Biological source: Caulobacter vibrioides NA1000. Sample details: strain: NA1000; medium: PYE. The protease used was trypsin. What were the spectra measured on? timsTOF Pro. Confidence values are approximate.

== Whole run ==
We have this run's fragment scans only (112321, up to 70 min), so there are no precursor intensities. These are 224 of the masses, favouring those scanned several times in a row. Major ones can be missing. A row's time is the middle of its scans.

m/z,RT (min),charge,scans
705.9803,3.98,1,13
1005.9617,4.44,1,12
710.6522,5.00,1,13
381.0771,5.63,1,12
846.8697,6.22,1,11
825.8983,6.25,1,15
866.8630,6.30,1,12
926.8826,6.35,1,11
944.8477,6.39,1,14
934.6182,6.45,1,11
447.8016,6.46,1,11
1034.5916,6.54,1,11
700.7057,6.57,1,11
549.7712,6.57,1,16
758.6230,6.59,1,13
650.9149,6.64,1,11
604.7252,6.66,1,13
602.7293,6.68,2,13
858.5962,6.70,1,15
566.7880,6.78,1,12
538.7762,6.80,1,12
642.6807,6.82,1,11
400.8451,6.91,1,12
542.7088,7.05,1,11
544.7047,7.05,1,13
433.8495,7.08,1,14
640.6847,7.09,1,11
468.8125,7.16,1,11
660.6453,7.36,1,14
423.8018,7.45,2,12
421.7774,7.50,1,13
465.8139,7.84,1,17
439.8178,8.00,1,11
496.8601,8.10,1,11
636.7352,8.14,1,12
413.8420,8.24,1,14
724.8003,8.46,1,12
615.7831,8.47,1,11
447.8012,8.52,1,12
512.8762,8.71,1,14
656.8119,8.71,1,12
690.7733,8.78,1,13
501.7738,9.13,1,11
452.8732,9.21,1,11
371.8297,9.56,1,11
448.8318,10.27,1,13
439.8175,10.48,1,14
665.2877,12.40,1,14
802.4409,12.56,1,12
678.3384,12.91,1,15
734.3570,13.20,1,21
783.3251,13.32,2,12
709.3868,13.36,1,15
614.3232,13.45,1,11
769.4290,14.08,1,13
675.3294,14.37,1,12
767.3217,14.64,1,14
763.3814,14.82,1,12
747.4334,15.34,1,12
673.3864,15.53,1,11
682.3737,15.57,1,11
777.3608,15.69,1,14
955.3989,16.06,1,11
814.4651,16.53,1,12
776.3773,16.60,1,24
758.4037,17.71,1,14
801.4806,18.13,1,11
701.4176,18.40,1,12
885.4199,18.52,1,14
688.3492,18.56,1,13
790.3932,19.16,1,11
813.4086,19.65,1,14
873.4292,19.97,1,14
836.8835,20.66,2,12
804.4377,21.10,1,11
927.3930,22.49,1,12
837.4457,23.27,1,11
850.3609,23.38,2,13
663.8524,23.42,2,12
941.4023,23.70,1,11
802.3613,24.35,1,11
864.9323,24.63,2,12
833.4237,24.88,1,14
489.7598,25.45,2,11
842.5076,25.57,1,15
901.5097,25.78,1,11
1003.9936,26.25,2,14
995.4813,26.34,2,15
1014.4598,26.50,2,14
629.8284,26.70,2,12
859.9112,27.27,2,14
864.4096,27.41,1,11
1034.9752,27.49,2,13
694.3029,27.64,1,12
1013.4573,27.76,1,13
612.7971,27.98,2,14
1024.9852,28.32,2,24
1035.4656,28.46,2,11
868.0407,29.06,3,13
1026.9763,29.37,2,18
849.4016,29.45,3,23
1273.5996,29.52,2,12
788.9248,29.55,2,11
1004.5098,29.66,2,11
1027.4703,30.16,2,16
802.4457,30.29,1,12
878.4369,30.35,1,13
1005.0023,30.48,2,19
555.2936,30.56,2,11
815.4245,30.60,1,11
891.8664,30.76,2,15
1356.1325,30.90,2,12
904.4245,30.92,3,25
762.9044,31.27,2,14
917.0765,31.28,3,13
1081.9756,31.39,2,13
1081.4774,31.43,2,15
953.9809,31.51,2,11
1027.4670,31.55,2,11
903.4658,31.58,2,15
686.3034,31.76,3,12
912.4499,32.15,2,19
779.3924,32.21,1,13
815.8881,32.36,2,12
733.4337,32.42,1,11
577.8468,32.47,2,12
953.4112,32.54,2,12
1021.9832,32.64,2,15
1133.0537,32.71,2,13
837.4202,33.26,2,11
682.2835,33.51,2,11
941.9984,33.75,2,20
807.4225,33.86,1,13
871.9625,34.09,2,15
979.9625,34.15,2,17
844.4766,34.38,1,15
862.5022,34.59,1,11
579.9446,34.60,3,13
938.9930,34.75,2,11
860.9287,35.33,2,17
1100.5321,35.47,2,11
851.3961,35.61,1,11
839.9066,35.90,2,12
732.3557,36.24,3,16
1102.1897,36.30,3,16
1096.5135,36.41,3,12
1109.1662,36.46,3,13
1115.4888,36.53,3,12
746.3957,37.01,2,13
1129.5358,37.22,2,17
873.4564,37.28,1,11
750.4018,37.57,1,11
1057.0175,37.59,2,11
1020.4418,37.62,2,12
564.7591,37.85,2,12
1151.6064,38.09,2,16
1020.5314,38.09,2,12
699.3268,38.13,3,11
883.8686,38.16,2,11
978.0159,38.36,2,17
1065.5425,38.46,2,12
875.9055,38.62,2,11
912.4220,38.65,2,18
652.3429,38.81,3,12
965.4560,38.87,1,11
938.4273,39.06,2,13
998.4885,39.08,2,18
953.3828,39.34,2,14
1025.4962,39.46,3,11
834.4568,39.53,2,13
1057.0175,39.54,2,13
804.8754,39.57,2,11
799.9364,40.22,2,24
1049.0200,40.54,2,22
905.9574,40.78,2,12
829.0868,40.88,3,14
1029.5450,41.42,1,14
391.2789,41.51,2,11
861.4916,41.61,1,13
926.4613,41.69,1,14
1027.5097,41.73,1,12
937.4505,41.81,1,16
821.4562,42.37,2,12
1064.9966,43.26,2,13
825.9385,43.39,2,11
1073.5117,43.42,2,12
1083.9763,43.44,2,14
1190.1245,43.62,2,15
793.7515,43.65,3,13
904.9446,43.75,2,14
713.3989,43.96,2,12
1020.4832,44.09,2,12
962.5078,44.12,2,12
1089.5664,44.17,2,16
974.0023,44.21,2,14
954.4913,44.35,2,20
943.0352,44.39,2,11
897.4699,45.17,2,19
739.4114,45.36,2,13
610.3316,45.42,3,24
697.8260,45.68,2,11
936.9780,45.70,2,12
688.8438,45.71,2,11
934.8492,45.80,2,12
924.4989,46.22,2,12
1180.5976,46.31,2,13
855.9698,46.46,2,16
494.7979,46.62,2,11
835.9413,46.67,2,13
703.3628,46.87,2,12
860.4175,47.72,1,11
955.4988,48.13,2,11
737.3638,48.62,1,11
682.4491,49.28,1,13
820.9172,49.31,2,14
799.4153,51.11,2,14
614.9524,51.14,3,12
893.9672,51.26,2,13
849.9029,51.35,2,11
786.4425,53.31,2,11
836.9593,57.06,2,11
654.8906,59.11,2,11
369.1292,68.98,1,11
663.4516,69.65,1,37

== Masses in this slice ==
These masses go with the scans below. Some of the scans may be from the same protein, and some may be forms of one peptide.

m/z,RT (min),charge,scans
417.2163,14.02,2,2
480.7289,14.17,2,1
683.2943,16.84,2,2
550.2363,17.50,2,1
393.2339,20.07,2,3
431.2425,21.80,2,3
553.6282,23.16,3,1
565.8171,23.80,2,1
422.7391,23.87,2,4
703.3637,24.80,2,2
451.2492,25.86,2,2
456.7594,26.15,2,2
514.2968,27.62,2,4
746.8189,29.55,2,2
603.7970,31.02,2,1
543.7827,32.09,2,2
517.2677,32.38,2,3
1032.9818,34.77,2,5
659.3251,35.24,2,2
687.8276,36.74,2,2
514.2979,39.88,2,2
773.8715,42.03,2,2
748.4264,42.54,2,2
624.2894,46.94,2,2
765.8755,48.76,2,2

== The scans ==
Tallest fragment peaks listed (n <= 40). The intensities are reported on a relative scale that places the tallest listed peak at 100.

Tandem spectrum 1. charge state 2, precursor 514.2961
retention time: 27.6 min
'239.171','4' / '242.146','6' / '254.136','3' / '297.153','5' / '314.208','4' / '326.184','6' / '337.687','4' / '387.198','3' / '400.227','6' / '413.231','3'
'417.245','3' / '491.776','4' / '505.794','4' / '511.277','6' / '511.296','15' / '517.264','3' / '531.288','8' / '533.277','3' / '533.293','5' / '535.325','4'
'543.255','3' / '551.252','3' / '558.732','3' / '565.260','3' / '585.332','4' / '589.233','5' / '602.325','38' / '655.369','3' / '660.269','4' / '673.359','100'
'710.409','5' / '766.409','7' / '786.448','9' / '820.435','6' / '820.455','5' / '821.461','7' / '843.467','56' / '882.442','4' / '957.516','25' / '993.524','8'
Candidate: AIGIAANRLE, 99%
Protein: Transcription termination/antitermination protein NusA (nusA, A0A0H3C3M7)
Explained peaks:
413.231	y8-H2O++
417.245	y3
531.288	y4
602.325	y5
673.359	y6
786.448	y7
843.467	y8

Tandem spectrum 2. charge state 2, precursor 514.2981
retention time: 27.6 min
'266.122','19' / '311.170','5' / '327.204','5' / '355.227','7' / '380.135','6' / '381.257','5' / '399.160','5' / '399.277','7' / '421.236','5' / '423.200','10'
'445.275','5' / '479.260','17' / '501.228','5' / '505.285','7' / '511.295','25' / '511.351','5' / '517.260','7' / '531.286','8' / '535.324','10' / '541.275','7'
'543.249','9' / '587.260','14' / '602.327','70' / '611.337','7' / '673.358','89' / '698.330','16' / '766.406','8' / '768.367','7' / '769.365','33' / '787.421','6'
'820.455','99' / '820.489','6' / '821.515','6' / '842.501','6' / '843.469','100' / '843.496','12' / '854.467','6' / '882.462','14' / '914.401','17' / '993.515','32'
The same precursor as scan 1 and at about the same time. Recurring here: that scan's y4, y5, y6 and y8.
Candidate: AIGIAANRLE, 90%
Protein: Transcription termination/antitermination protein NusA (nusA, A0A0H3C3M7)
Explained peaks:
505.285	precursor-H2O++
531.286	y4
602.327	y5
673.358	y6
843.469	y8

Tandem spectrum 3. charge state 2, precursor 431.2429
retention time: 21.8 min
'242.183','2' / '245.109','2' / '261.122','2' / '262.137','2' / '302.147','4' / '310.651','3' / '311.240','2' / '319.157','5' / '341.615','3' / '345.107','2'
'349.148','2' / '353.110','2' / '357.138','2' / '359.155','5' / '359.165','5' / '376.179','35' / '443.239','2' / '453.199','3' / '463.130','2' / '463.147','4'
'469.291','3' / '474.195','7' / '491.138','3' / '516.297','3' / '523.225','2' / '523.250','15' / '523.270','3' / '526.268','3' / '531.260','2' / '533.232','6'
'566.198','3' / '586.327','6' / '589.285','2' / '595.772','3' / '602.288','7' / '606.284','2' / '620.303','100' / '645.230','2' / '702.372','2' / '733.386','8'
Candidate: KLPFGGDK, 99%
Protein: DUF1353 domain-containing protein (CCNA_00218, A0A0H3C324)
Explained peaks:
242.183	b2
245.109	y2-NH3
262.137	y2
302.147	y6-NH3++
310.651	y6++
311.240	a3
319.157	y3
359.155	y4-NH3
359.165	internal PFGG
376.179	y4
474.195	internal PFGGD
523.250	y5
602.288	y6-H2O
620.303	y6
733.386	y7

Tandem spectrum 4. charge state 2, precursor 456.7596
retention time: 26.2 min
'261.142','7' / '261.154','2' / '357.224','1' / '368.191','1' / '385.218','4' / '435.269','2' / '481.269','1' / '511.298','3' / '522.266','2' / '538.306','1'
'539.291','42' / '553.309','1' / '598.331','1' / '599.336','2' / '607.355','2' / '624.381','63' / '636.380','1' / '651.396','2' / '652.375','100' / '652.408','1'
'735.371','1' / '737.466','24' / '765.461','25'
Candidate: VREPGILE, 95%
Protein: Transcription termination/antitermination protein NusA (nusA, A0A0H3C3M7)
Explained peaks:
261.142	y2
357.224	a3
368.191	b3-NH3
385.218	b3
511.298	a5
522.266	b5-NH3
539.291	b5
624.381	a6
652.375	b6
737.466	a7
765.461	b7

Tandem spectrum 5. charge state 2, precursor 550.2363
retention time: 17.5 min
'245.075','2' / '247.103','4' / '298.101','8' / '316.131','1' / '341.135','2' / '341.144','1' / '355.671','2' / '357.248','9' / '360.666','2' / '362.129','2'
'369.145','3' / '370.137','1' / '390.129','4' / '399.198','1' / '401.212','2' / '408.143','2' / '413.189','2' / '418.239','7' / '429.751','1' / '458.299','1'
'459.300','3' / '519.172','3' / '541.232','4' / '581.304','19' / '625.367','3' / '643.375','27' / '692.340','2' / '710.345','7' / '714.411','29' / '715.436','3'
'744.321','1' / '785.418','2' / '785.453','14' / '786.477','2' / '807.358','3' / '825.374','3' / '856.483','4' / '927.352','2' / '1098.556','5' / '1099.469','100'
Candidate: [Gln->pyro-Glu]-QYDEYKDR, 99%
Protein: Transcription termination/antitermination protein NusA (nusA, A0A0H3C3M7)
Explained peaks:
247.103	a2
355.671	y5++
362.129	a3
390.129	b3
401.212	y3-NH3
413.189	y6++
418.239	y3
519.172	b4
541.232	precursor-H2O++
581.304	y4
692.340	y5-H2O
710.345	y5
807.358	y6-H2O
825.374	y6
1099.469	precursor
Likely interfering peptide: EDAAAGQTPIK/2 at m/z 550.78, with b2 245.075, y3 357.248, y4 458.299, y6 643.375, y7 714.411, y8 785.453, y9 856.483

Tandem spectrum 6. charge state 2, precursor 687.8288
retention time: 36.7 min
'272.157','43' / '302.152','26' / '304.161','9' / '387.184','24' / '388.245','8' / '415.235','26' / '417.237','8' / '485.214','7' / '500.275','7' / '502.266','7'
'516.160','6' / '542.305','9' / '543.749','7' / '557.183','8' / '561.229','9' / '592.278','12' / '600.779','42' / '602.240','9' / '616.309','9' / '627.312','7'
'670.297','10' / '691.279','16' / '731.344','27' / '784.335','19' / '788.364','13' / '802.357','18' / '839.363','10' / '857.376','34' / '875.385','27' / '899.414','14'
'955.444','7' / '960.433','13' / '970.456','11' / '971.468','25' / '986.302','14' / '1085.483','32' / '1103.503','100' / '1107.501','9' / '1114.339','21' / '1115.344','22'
Candidate: MAVISNDGSIDPVG, 99%
Protein: Transcription termination/antitermination protein NusA (nusA, A0A0H3C3M7)
Explained peaks:
272.157	y3
302.152	b3
387.184	y4
415.235	b4
500.275	y5
502.266	b5
616.309	b6
731.344	b7
788.364	b8
857.376	b9-H2O
875.385	b9
960.433	y10
970.456	b10-H2O
971.468	b10-NH3
1085.483	b11-H2O
1103.503	b11

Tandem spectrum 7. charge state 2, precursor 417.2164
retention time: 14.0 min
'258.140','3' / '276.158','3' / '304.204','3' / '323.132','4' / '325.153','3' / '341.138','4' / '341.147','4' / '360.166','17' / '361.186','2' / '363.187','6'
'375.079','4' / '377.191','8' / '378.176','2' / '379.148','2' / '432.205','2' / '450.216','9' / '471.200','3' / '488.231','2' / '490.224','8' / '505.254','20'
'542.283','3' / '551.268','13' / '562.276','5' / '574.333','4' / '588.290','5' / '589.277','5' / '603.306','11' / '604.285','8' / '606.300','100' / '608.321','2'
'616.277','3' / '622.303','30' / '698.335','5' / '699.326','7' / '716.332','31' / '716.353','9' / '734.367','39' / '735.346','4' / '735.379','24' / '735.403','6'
Candidate: VQTQMAR, 99%
Protein: Transcription termination/antitermination protein NusA (nusA, A0A0H3C3M7)
Explained peaks:
360.166	y3-NH3
377.191	y3
488.231	y4-NH3
505.254	y4
588.290	b5
589.277	y5-NH3
606.300	y5
716.353	y6-H2O
734.367	y6

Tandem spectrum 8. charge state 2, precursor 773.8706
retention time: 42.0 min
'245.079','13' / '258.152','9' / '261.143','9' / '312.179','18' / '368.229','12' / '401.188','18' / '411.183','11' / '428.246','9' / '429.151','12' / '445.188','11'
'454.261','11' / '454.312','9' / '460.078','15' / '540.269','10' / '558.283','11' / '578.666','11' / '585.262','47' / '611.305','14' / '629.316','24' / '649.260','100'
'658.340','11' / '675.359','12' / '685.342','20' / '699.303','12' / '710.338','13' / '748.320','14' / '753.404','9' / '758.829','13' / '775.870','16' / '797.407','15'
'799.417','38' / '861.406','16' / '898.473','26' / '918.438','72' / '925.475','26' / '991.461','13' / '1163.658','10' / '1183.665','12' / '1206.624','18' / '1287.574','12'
Candidate: SIEDLAGLVPDDM[Oxidation]R, 90%
Protein: Transcription termination/antitermination protein NusA (nusA, A0A0H3C3M7)
Explained peaks:
445.188	b4
540.269	b5-H2O
558.283	b5
585.262	y5-CH4SO
611.305	b6-H2O
629.316	b6
649.260	y5
748.320	y6
797.407	y7-CH4SO
799.417	b8
861.406	y7
898.473	b9
918.438	y8
925.475	y9-CH4SO

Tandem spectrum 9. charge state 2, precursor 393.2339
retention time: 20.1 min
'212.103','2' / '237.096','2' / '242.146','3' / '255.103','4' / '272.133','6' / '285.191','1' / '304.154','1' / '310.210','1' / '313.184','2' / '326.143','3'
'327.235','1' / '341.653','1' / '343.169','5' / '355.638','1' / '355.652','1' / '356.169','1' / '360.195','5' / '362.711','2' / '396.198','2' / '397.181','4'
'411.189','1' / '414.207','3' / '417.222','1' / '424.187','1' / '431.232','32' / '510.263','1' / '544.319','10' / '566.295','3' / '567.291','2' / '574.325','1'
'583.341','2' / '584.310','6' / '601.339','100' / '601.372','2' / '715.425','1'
Compared with scan 1, the neutral mass is about 242.12 Da lighter. Moved by the same mass: that scan's y5 to 360.195 (y3 here), y6 to 431.232 (y4 here), y7 to 544.319 (y5 here), y8 to 601.339 (y6 here).
Candidate: AIGIAANR, 99%
Protein: Transcription termination/antitermination protein NusA (nusA, A0A0H3C3M7)
Explained peaks:
242.146	b3
272.133	y2-NH3
313.184	internal GIAA
343.169	y3-NH3
360.195	y3
414.207	y4-NH3
431.232	y4
544.319	y5
584.310	y6-NH3
601.339	y6

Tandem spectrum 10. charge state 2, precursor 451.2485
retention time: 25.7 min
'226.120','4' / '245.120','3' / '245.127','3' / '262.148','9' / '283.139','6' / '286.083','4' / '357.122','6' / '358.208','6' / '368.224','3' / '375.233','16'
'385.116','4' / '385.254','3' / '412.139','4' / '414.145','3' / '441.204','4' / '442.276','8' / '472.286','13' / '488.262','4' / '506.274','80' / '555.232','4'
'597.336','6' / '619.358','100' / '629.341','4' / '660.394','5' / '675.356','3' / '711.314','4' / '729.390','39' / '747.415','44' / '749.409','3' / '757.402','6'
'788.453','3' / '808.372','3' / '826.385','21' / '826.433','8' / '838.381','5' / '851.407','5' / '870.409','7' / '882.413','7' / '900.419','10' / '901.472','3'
Candidate: GPQIMLSR, 99%
Protein: Transcription termination/antitermination protein NusA (nusA, A0A0H3C3M7)
Explained peaks:
262.148	y2
283.139	b3
358.208	y3-NH3
375.233	y3
488.262	y4-H2O
506.274	y4
619.358	y5
747.415	y6

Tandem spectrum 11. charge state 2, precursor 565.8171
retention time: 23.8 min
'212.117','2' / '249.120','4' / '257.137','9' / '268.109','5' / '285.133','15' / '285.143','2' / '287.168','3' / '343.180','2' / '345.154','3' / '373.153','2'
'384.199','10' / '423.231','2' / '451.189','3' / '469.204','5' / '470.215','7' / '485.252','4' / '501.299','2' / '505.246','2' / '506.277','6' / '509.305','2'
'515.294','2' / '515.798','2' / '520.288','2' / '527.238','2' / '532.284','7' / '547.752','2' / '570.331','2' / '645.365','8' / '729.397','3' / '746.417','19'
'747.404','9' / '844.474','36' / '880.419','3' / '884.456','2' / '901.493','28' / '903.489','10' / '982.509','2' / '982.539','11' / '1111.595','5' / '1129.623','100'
Candidate: TKGPQIMLSR, 99%
Protein: Transcription termination/antitermination protein NusA (nusA, A0A0H3C3M7)
Explained peaks:
287.168	b3
506.277	y4
515.294	y9++
515.798	y9++ M+1
729.397	y6-H2O
747.404	y6
844.474	y7
884.456	y8-NH3
901.493	y8

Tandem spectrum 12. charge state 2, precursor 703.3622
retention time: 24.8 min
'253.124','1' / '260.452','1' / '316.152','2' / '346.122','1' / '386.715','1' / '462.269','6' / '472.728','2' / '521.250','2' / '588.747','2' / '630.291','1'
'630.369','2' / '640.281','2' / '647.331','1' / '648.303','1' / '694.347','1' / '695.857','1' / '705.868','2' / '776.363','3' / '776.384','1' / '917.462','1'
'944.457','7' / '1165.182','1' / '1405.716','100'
Candidate: RQDFTQPAPFAK, 80%
Protein: DUF1353 domain-containing protein (CCNA_00218, A0A0H3C324), if the peptide is right
Explained peaks:
462.269	y4
472.728	b8++
521.250	b9++
630.291	b5-H2O
630.369	y6
648.303	b5
694.347	precursor-H2O++
776.363	b6
944.457	b8
1405.716	precursor

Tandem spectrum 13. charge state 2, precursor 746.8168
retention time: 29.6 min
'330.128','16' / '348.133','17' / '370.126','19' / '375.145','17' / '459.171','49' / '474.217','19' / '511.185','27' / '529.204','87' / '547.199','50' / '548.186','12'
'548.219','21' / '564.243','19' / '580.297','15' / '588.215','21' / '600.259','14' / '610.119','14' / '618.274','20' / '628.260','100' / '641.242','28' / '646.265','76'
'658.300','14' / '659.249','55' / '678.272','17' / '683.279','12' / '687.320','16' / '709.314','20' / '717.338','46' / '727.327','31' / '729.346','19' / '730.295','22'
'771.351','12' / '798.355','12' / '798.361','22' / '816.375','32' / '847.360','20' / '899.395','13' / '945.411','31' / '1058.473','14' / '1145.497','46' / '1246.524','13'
Candidate: SSAEGDVVAEAEEEA, 90%
Protein: Transcription termination/antitermination protein NusA (nusA, A0A0H3C3M7)
Explained peaks:
330.128	y3-H2O
375.145	b4
459.171	y4-H2O
547.199	b6
548.219	y5
618.274	a7
628.260	b7-H2O
646.265	b7
659.249	y6-H2O
727.327	b8-H2O
730.295	y7-H2O
798.361	b9-H2O
816.375	b9
847.360	y8
945.411	b10
1145.497	b12

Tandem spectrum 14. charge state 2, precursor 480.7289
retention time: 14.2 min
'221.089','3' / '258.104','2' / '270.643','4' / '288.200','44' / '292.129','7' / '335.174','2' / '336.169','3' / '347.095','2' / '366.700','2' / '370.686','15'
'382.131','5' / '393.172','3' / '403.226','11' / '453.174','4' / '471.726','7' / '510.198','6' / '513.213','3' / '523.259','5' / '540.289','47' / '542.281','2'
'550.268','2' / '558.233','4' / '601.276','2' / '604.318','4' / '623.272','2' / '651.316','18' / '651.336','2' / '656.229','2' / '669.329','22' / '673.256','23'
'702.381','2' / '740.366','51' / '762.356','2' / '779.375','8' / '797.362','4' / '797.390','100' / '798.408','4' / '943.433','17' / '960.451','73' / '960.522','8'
Candidate: YGAEHDIR, 99%
Protein: Transcription termination/antitermination protein NusA (nusA, A0A0H3C3M7)
Explained peaks:
221.089	b2
270.643	y4++
288.200	y2
292.129	b3
335.174	y5++
370.686	y6++
403.226	y3
453.174	internal AEHD
471.726	precursor-H2O++
523.259	y4-NH3
540.289	y4
558.233	b5
651.316	y5-H2O
669.329	y5
673.256	b6
740.366	y6
779.375	y7-H2O
797.390	y7
960.451	precursor

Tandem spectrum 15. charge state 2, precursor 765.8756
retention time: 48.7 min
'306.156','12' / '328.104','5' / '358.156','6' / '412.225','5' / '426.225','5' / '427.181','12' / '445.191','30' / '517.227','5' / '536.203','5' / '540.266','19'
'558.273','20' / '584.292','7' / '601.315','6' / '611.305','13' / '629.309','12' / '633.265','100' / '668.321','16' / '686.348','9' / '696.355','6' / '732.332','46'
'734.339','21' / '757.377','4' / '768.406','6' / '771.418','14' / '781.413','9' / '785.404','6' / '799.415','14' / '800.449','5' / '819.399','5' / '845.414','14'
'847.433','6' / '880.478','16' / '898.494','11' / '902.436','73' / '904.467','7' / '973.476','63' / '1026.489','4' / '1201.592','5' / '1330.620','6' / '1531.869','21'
Compared with scan 8, this peptide measures about 15.99 Da lighter. Shared peaks include that scan's b4, b5, b6, b8 and b9. Shifted by that mass: that scan's y5 to 633.265, y6 to 732.332, y7 to 845.414, y8 to 902.436.
Candidate: SIEDLAGLVPDDMR, 99%
Protein: Transcription termination/antitermination protein NusA (nusA, A0A0H3C3M7)
Explained peaks:
306.156	y2
358.156	internal IED
427.181	b4-H2O
445.191	b4
540.266	b5-H2O
558.273	b5
601.315	a6
611.305	b6-H2O
629.309	b6
633.265	y5
668.321	b7-H2O
732.332	y6
771.418	a8
781.413	b8-H2O
799.415	b8
845.414	y7
880.478	b9-H2O
898.494	b9
902.436	y8
973.476	y9
1201.592	y11
1330.620	y12

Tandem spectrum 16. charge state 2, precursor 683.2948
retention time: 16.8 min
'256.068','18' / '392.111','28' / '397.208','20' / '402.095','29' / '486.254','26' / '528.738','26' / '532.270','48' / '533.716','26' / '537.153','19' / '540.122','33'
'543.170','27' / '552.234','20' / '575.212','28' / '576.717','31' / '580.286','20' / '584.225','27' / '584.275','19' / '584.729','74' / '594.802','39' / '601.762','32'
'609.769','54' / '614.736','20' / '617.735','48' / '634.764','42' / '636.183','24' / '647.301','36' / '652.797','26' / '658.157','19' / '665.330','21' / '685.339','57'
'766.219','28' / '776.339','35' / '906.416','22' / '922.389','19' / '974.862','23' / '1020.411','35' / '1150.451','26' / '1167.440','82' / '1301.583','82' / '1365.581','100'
Candidate: VVM[Oxidation]DEEDERVE, 99%
Protein: Transcription termination/antitermination protein NusA (nusA, A0A0H3C3M7)
Explained peaks:
392.111	internal M[Oxidation]DE
397.208	b4-CH4SO
532.270	y4
575.212	y9-H2O++
584.225	y9++
609.769	b10++
647.301	y5
776.339	y6
1020.411	y8
1167.440	y9
1365.581	precursor

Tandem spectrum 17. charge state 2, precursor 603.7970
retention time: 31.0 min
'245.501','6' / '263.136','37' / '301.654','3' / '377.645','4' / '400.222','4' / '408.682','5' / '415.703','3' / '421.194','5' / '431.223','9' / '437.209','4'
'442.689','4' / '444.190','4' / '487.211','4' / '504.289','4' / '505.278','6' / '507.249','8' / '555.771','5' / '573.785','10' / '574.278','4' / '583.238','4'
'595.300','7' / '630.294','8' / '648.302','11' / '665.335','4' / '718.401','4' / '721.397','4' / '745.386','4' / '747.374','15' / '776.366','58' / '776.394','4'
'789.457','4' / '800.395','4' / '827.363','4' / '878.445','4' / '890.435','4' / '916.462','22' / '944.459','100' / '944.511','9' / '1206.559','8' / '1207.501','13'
Candidate: RQDFTQPAPF, 75%
Protein: DUF1353 domain-containing protein (CCNA_00218, A0A0H3C324), if the peptide is right
Explained peaks:
263.136	y2
431.223	y4
437.209	b7++
630.294	b5-H2O
648.302	b5
776.366	b6

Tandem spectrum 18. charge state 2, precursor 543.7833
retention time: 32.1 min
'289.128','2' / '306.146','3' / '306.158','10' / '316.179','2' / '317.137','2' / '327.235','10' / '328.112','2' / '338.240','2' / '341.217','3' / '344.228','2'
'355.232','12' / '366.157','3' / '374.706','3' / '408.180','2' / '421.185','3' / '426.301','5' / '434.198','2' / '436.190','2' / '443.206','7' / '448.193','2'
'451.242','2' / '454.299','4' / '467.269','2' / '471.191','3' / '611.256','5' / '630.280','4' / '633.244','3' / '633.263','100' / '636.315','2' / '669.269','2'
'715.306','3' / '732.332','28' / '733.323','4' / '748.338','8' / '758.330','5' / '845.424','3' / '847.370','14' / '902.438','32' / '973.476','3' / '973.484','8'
Relative to scan 15, this peptide measures about 444.18 Da lighter. Recurring here: that scan's y2, y5, y6, y7, y8 and y9. Shifted by that mass: that scan's b8 to 355.232 (b4 here), b9 to 454.299 (b5 here).
Candidate: LAGLVPDDMR, 99%
Protein: Transcription termination/antitermination protein NusA (nusA, A0A0H3C3M7)
Explained peaks:
289.128	y2-NH3
306.158	y2
317.137	y5++
328.112	internal PDD
341.217	internal AGLV
355.232	b4
421.185	y3
443.206	y8-NH3++
454.299	b5
633.263	y5
715.306	y6-NH3
732.332	y6
845.424	y7
902.438	y8
973.476	y9

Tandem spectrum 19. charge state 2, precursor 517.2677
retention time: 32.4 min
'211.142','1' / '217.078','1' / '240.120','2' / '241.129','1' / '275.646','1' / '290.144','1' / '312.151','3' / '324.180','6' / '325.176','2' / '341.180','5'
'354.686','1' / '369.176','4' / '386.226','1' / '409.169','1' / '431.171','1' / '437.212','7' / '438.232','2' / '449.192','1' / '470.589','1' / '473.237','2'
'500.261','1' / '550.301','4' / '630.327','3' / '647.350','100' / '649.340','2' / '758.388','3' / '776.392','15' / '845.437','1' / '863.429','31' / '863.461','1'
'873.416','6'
Candidate: GLSEPLFDR, 99%
Protein: Uroporphyrinogen decarboxylase (hemE, B8GW41)
Explained peaks:
211.142	internal PL
290.144	y2
324.180	y5++
369.176	b4-H2O
437.212	y3
473.237	internal PLFD
550.301	y4
630.327	y5-NH3
647.350	y5
758.388	y6-H2O
776.392	y6
863.429	y7

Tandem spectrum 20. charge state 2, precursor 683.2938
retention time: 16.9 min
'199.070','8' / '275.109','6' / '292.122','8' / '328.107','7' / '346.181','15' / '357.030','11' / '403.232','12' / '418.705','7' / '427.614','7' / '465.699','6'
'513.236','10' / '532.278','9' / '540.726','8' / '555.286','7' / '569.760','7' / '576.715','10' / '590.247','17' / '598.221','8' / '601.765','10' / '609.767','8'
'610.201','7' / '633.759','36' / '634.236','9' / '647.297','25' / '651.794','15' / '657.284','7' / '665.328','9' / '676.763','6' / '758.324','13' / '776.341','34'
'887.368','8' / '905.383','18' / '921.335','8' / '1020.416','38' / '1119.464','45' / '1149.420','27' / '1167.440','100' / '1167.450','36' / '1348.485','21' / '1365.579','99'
The same precursor as scan 16 and at about the same time. Recurring here: scan 16's b10++, y4, y5, y6, y8 and y9.
Candidate: VVM[Oxidation]DEEDERVE, 99%
Protein: Transcription termination/antitermination protein NusA (nusA, A0A0H3C3M7)
Explained peaks:
346.181	b3
403.232	y3
532.278	y4
590.247	b5
601.765	y10-CH4SO++
609.767	b10++
633.759	y10++
647.297	y5
758.324	y6-H2O
776.341	y6
887.368	y7-H2O
905.383	y7
1020.416	y8
1119.464	b9
1149.420	y9-H2O
1167.450	y9
1365.579	precursor

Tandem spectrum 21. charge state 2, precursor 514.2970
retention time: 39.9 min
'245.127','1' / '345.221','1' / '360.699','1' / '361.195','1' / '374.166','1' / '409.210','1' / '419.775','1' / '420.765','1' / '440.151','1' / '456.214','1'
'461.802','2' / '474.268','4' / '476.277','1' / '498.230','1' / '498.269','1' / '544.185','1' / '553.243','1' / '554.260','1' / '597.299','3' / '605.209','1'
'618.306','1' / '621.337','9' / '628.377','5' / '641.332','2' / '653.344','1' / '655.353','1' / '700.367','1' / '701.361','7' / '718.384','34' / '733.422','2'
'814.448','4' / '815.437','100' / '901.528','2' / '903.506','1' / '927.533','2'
Candidate: VLPPFEIGR, 99%
Protein: Transcription termination/antitermination protein NusA (nusA, A0A0H3C3M7)
Explained peaks:
245.127	internal PF
345.221	y3
374.166	internal PFE
474.268	y4
621.337	y5
700.367	y6-H2O
701.361	y6-NH3
718.384	y6
815.437	y7

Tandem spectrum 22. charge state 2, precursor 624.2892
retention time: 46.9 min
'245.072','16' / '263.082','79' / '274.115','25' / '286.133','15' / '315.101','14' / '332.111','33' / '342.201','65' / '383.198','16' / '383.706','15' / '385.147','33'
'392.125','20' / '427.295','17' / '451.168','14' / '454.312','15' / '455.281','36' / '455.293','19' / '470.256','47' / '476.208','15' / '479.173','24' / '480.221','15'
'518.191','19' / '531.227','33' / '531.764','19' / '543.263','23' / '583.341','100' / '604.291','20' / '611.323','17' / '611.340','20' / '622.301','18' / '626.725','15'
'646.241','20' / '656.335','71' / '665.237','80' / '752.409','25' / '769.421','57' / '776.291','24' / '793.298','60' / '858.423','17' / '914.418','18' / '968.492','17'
Candidate: IDIIQWSEDE, 99%
Protein: Transcription termination/antitermination protein NusA (nusA, A0A0H3C3M7)
Explained peaks:
245.072	y2-H2O
263.082	y2
342.201	b3
392.125	y3
455.281	b4
470.256	internal DIIQ
583.341	b5
665.237	y5
769.421	b6
793.298	y6

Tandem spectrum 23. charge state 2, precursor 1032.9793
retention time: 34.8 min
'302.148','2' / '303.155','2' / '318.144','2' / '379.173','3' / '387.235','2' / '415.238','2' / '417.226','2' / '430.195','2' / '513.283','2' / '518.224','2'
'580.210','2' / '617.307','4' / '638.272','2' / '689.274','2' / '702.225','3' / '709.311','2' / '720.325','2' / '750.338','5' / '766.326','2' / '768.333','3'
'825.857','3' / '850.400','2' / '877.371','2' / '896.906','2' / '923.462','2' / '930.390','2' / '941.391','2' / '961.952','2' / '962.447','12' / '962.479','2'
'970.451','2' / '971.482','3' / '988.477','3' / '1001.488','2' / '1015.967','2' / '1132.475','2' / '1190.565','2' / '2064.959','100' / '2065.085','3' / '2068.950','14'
Relative to scan 6, this peptide measures about 690.30 Da heavier. Shared peaks include scan 6's b3 and b4. Moved by the same mass: that scan's y3 to 962.447 (y9 here), y5 to 1190.565 (y11 here).
Candidate: MAVISNDGSIDPVGAC[Carbamidomethyl]VGM[Oxidation]R, 90%
Protein: Transcription termination/antitermination protein NusA (nusA, A0A0H3C3M7)
Explained peaks:
302.148	b3
379.173	y3
415.238	b4
638.272	y5
709.311	y6
766.326	y7
825.857	y16++
962.447	y9
970.451	b10-H2O
988.477	b10
1190.565	y11

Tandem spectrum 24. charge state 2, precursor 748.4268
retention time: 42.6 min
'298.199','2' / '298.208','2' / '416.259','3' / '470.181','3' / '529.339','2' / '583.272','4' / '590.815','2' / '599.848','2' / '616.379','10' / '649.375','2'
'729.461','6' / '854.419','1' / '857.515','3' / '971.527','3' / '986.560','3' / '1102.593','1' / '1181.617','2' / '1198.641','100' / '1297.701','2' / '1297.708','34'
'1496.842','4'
Candidate: VVVPDEQLSLAIGR, 99%
Protein: Transcription termination/antitermination protein NusA (nusA, A0A0H3C3M7)
Explained peaks:
298.208	b3
416.259	y4
529.339	y5
583.272	internal PDEQL
590.815	y11-H2O++
616.379	y6
729.461	y7
857.515	y8
986.560	y9
1181.617	y11-NH3
1198.641	y11
1297.708	y12

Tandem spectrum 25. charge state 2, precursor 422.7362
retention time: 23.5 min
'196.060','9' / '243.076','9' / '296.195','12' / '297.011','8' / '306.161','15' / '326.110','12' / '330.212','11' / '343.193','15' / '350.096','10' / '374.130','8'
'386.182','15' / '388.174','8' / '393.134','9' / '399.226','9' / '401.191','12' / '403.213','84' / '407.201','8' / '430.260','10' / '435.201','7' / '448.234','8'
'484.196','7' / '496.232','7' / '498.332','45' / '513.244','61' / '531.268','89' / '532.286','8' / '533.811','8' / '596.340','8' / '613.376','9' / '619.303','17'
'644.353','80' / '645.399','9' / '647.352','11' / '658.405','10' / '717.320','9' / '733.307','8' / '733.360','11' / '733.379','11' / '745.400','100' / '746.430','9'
Candidate: VTLQPMR, 99%
Protein: Uroporphyrinogen decarboxylase (hemE, B8GW41)
Explained peaks:
296.195	b3-H2O
306.161	y2
386.182	y3-NH3
403.213	y3
531.268	y4
644.353	y5
745.400	y6

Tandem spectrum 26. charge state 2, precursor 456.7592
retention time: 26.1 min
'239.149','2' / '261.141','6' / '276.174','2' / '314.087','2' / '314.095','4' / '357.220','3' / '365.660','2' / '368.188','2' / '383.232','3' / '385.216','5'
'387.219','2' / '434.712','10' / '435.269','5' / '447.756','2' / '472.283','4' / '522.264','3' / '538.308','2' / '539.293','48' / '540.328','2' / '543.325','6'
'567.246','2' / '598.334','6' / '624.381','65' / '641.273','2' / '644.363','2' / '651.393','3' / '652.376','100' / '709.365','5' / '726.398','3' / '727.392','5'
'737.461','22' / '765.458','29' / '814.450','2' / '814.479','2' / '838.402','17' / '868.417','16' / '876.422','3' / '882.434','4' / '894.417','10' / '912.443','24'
The same precursor as scan 4 and at about the same time. Shared peaks include that scan's b3, b5, b6, b7 and y2.
Candidate: VREPGILE, 90%
Protein: Transcription termination/antitermination protein NusA (nusA, A0A0H3C3M7)
Explained peaks:
239.149	b2-NH3
261.141	y2
357.220	a3
368.188	b3-NH3
383.232	b7++
385.216	b3
447.756	precursor-H2O++
522.264	b5-NH3
539.293	b5
624.381	a6
652.376	b6
737.461	a7
765.458	b7

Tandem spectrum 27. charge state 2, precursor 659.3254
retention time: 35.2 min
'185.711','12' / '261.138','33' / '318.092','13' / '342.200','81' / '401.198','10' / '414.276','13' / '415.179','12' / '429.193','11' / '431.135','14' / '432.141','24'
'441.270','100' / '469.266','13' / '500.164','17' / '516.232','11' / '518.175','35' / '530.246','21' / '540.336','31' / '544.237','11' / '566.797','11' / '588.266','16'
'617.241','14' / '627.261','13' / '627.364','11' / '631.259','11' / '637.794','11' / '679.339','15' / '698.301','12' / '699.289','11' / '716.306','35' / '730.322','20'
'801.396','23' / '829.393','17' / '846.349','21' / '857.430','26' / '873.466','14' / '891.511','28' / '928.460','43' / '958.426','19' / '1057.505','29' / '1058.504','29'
Candidate: VIEVVSDDAELE, 99%
Protein: Transcription termination/antitermination protein NusA (nusA, A0A0H3C3M7)
Explained peaks:
318.092	internal SDD
342.200	b3
429.193	internal DAEL
441.270	b4
540.336	b5
627.364	b6
857.430	b8
928.460	b9
958.426	y9-H2O
1057.505	b10
1058.504	b10 M+1

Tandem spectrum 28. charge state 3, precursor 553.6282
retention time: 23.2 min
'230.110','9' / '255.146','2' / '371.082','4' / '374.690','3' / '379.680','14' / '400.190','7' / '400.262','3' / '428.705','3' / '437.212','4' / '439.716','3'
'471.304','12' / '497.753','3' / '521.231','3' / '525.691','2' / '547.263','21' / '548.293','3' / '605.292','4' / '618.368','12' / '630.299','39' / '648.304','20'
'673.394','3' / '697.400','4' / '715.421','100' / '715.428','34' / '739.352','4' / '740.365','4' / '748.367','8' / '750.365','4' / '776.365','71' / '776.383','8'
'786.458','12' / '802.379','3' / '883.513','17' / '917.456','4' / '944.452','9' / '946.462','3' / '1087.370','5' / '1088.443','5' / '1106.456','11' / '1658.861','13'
Candidate: RQDFTQPAPFAKPR, 99%
Protein: DUF1353 domain-containing protein (CCNA_00218, A0A0H3C324)
Explained peaks:
255.146	y2-NH3
379.680	b6-H2O++
400.190	b3
400.262	y3
428.705	b7-NH3++
437.212	b7++
471.304	y4
547.263	b4
548.293	y10-NH3++
618.368	y5
630.299	b5-H2O
648.304	b5
715.428	y6
748.367	a6
776.365	b6
786.458	y7
883.513	y8
944.452	b8
1658.861	precursor

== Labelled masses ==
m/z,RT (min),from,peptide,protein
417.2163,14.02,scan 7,VQTQMAR,nusA
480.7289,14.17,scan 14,YGAEHDIR,nusA
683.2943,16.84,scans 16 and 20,VVM[Oxidation]DEEDERVE,nusA
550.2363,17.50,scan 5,[Gln->pyro-Glu]-QYDEYKDR,nusA
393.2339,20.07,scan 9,AIGIAANR,nusA
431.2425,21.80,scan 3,KLPFGGDK,DUF1353 domain-containing protein (A0A0H3C324)
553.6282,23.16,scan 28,RQDFTQPAPFAKPR,DUF1353 domain-containing protein (A0A0H3C324)
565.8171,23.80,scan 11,TKGPQIMLSR,nusA
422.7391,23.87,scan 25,VTLQPMR,hemE
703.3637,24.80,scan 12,RQDFTQPAPFAK (uncertain),"DUF1353 domain-containing protein (A0A0H3C324), if the peptide is right"
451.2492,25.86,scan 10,GPQIMLSR,nusA
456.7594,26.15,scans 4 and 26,VREPGILE,nusA
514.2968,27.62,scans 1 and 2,AIGIAANRLE,nusA
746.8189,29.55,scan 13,SSAEGDVVAEAEEEA,nusA
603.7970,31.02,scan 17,RQDFTQPAPF (uncertain),"DUF1353 domain-containing protein (A0A0H3C324), if the peptide is right"
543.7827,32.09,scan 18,LAGLVPDDMR,nusA
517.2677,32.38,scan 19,GLSEPLFDR,hemE
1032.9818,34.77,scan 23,MAVISNDGSIDPVGAC[Carbamidomethyl]VGM[Oxidation]R,nusA
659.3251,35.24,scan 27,VIEVVSDDAELE,nusA
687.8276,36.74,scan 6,MAVISNDGSIDPVG,nusA
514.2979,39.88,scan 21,VLPPFEIGR,nusA
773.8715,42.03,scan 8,SIEDLAGLVPDDM[Oxidation]R,nusA
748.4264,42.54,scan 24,VVVPDEQLSLAIGR,nusA
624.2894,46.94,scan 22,IDIIQWSEDE,nusA
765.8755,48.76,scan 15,SIEDLAGLVPDDMR,nusA

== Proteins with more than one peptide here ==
- Scans 1, 2, 4, 5, 6, 7, 8, 9, 10, 11, 13, 14, 15, 16, 18, 20, 21, 22, 23, 24, 26 and 27: 18 peptides of Transcription termination/antitermination protein NusA (nusA, A0A0H3C3M7). These scans cover residues 2-11, 46-53, 68-79, 106-121, 136-143, 199-208, 245-264, 280-289, 305-329, 464-477, 488-495 and 534-548 of its 548 residues.
- Scans 3 and 28: 2 peptides of DUF1353 domain-containing protein (CCNA_00218, A0A0H3C324). These scans cover residues 176-189 and 239-246 of its 248 residues. Scans 12 and 17 may belong here too.
- Scans 19 and 25: 2 peptides of Uroporphyrinogen decarboxylase (hemE, B8GW41). These scans cover residues 64-70 and 215-223 of its 351 residues.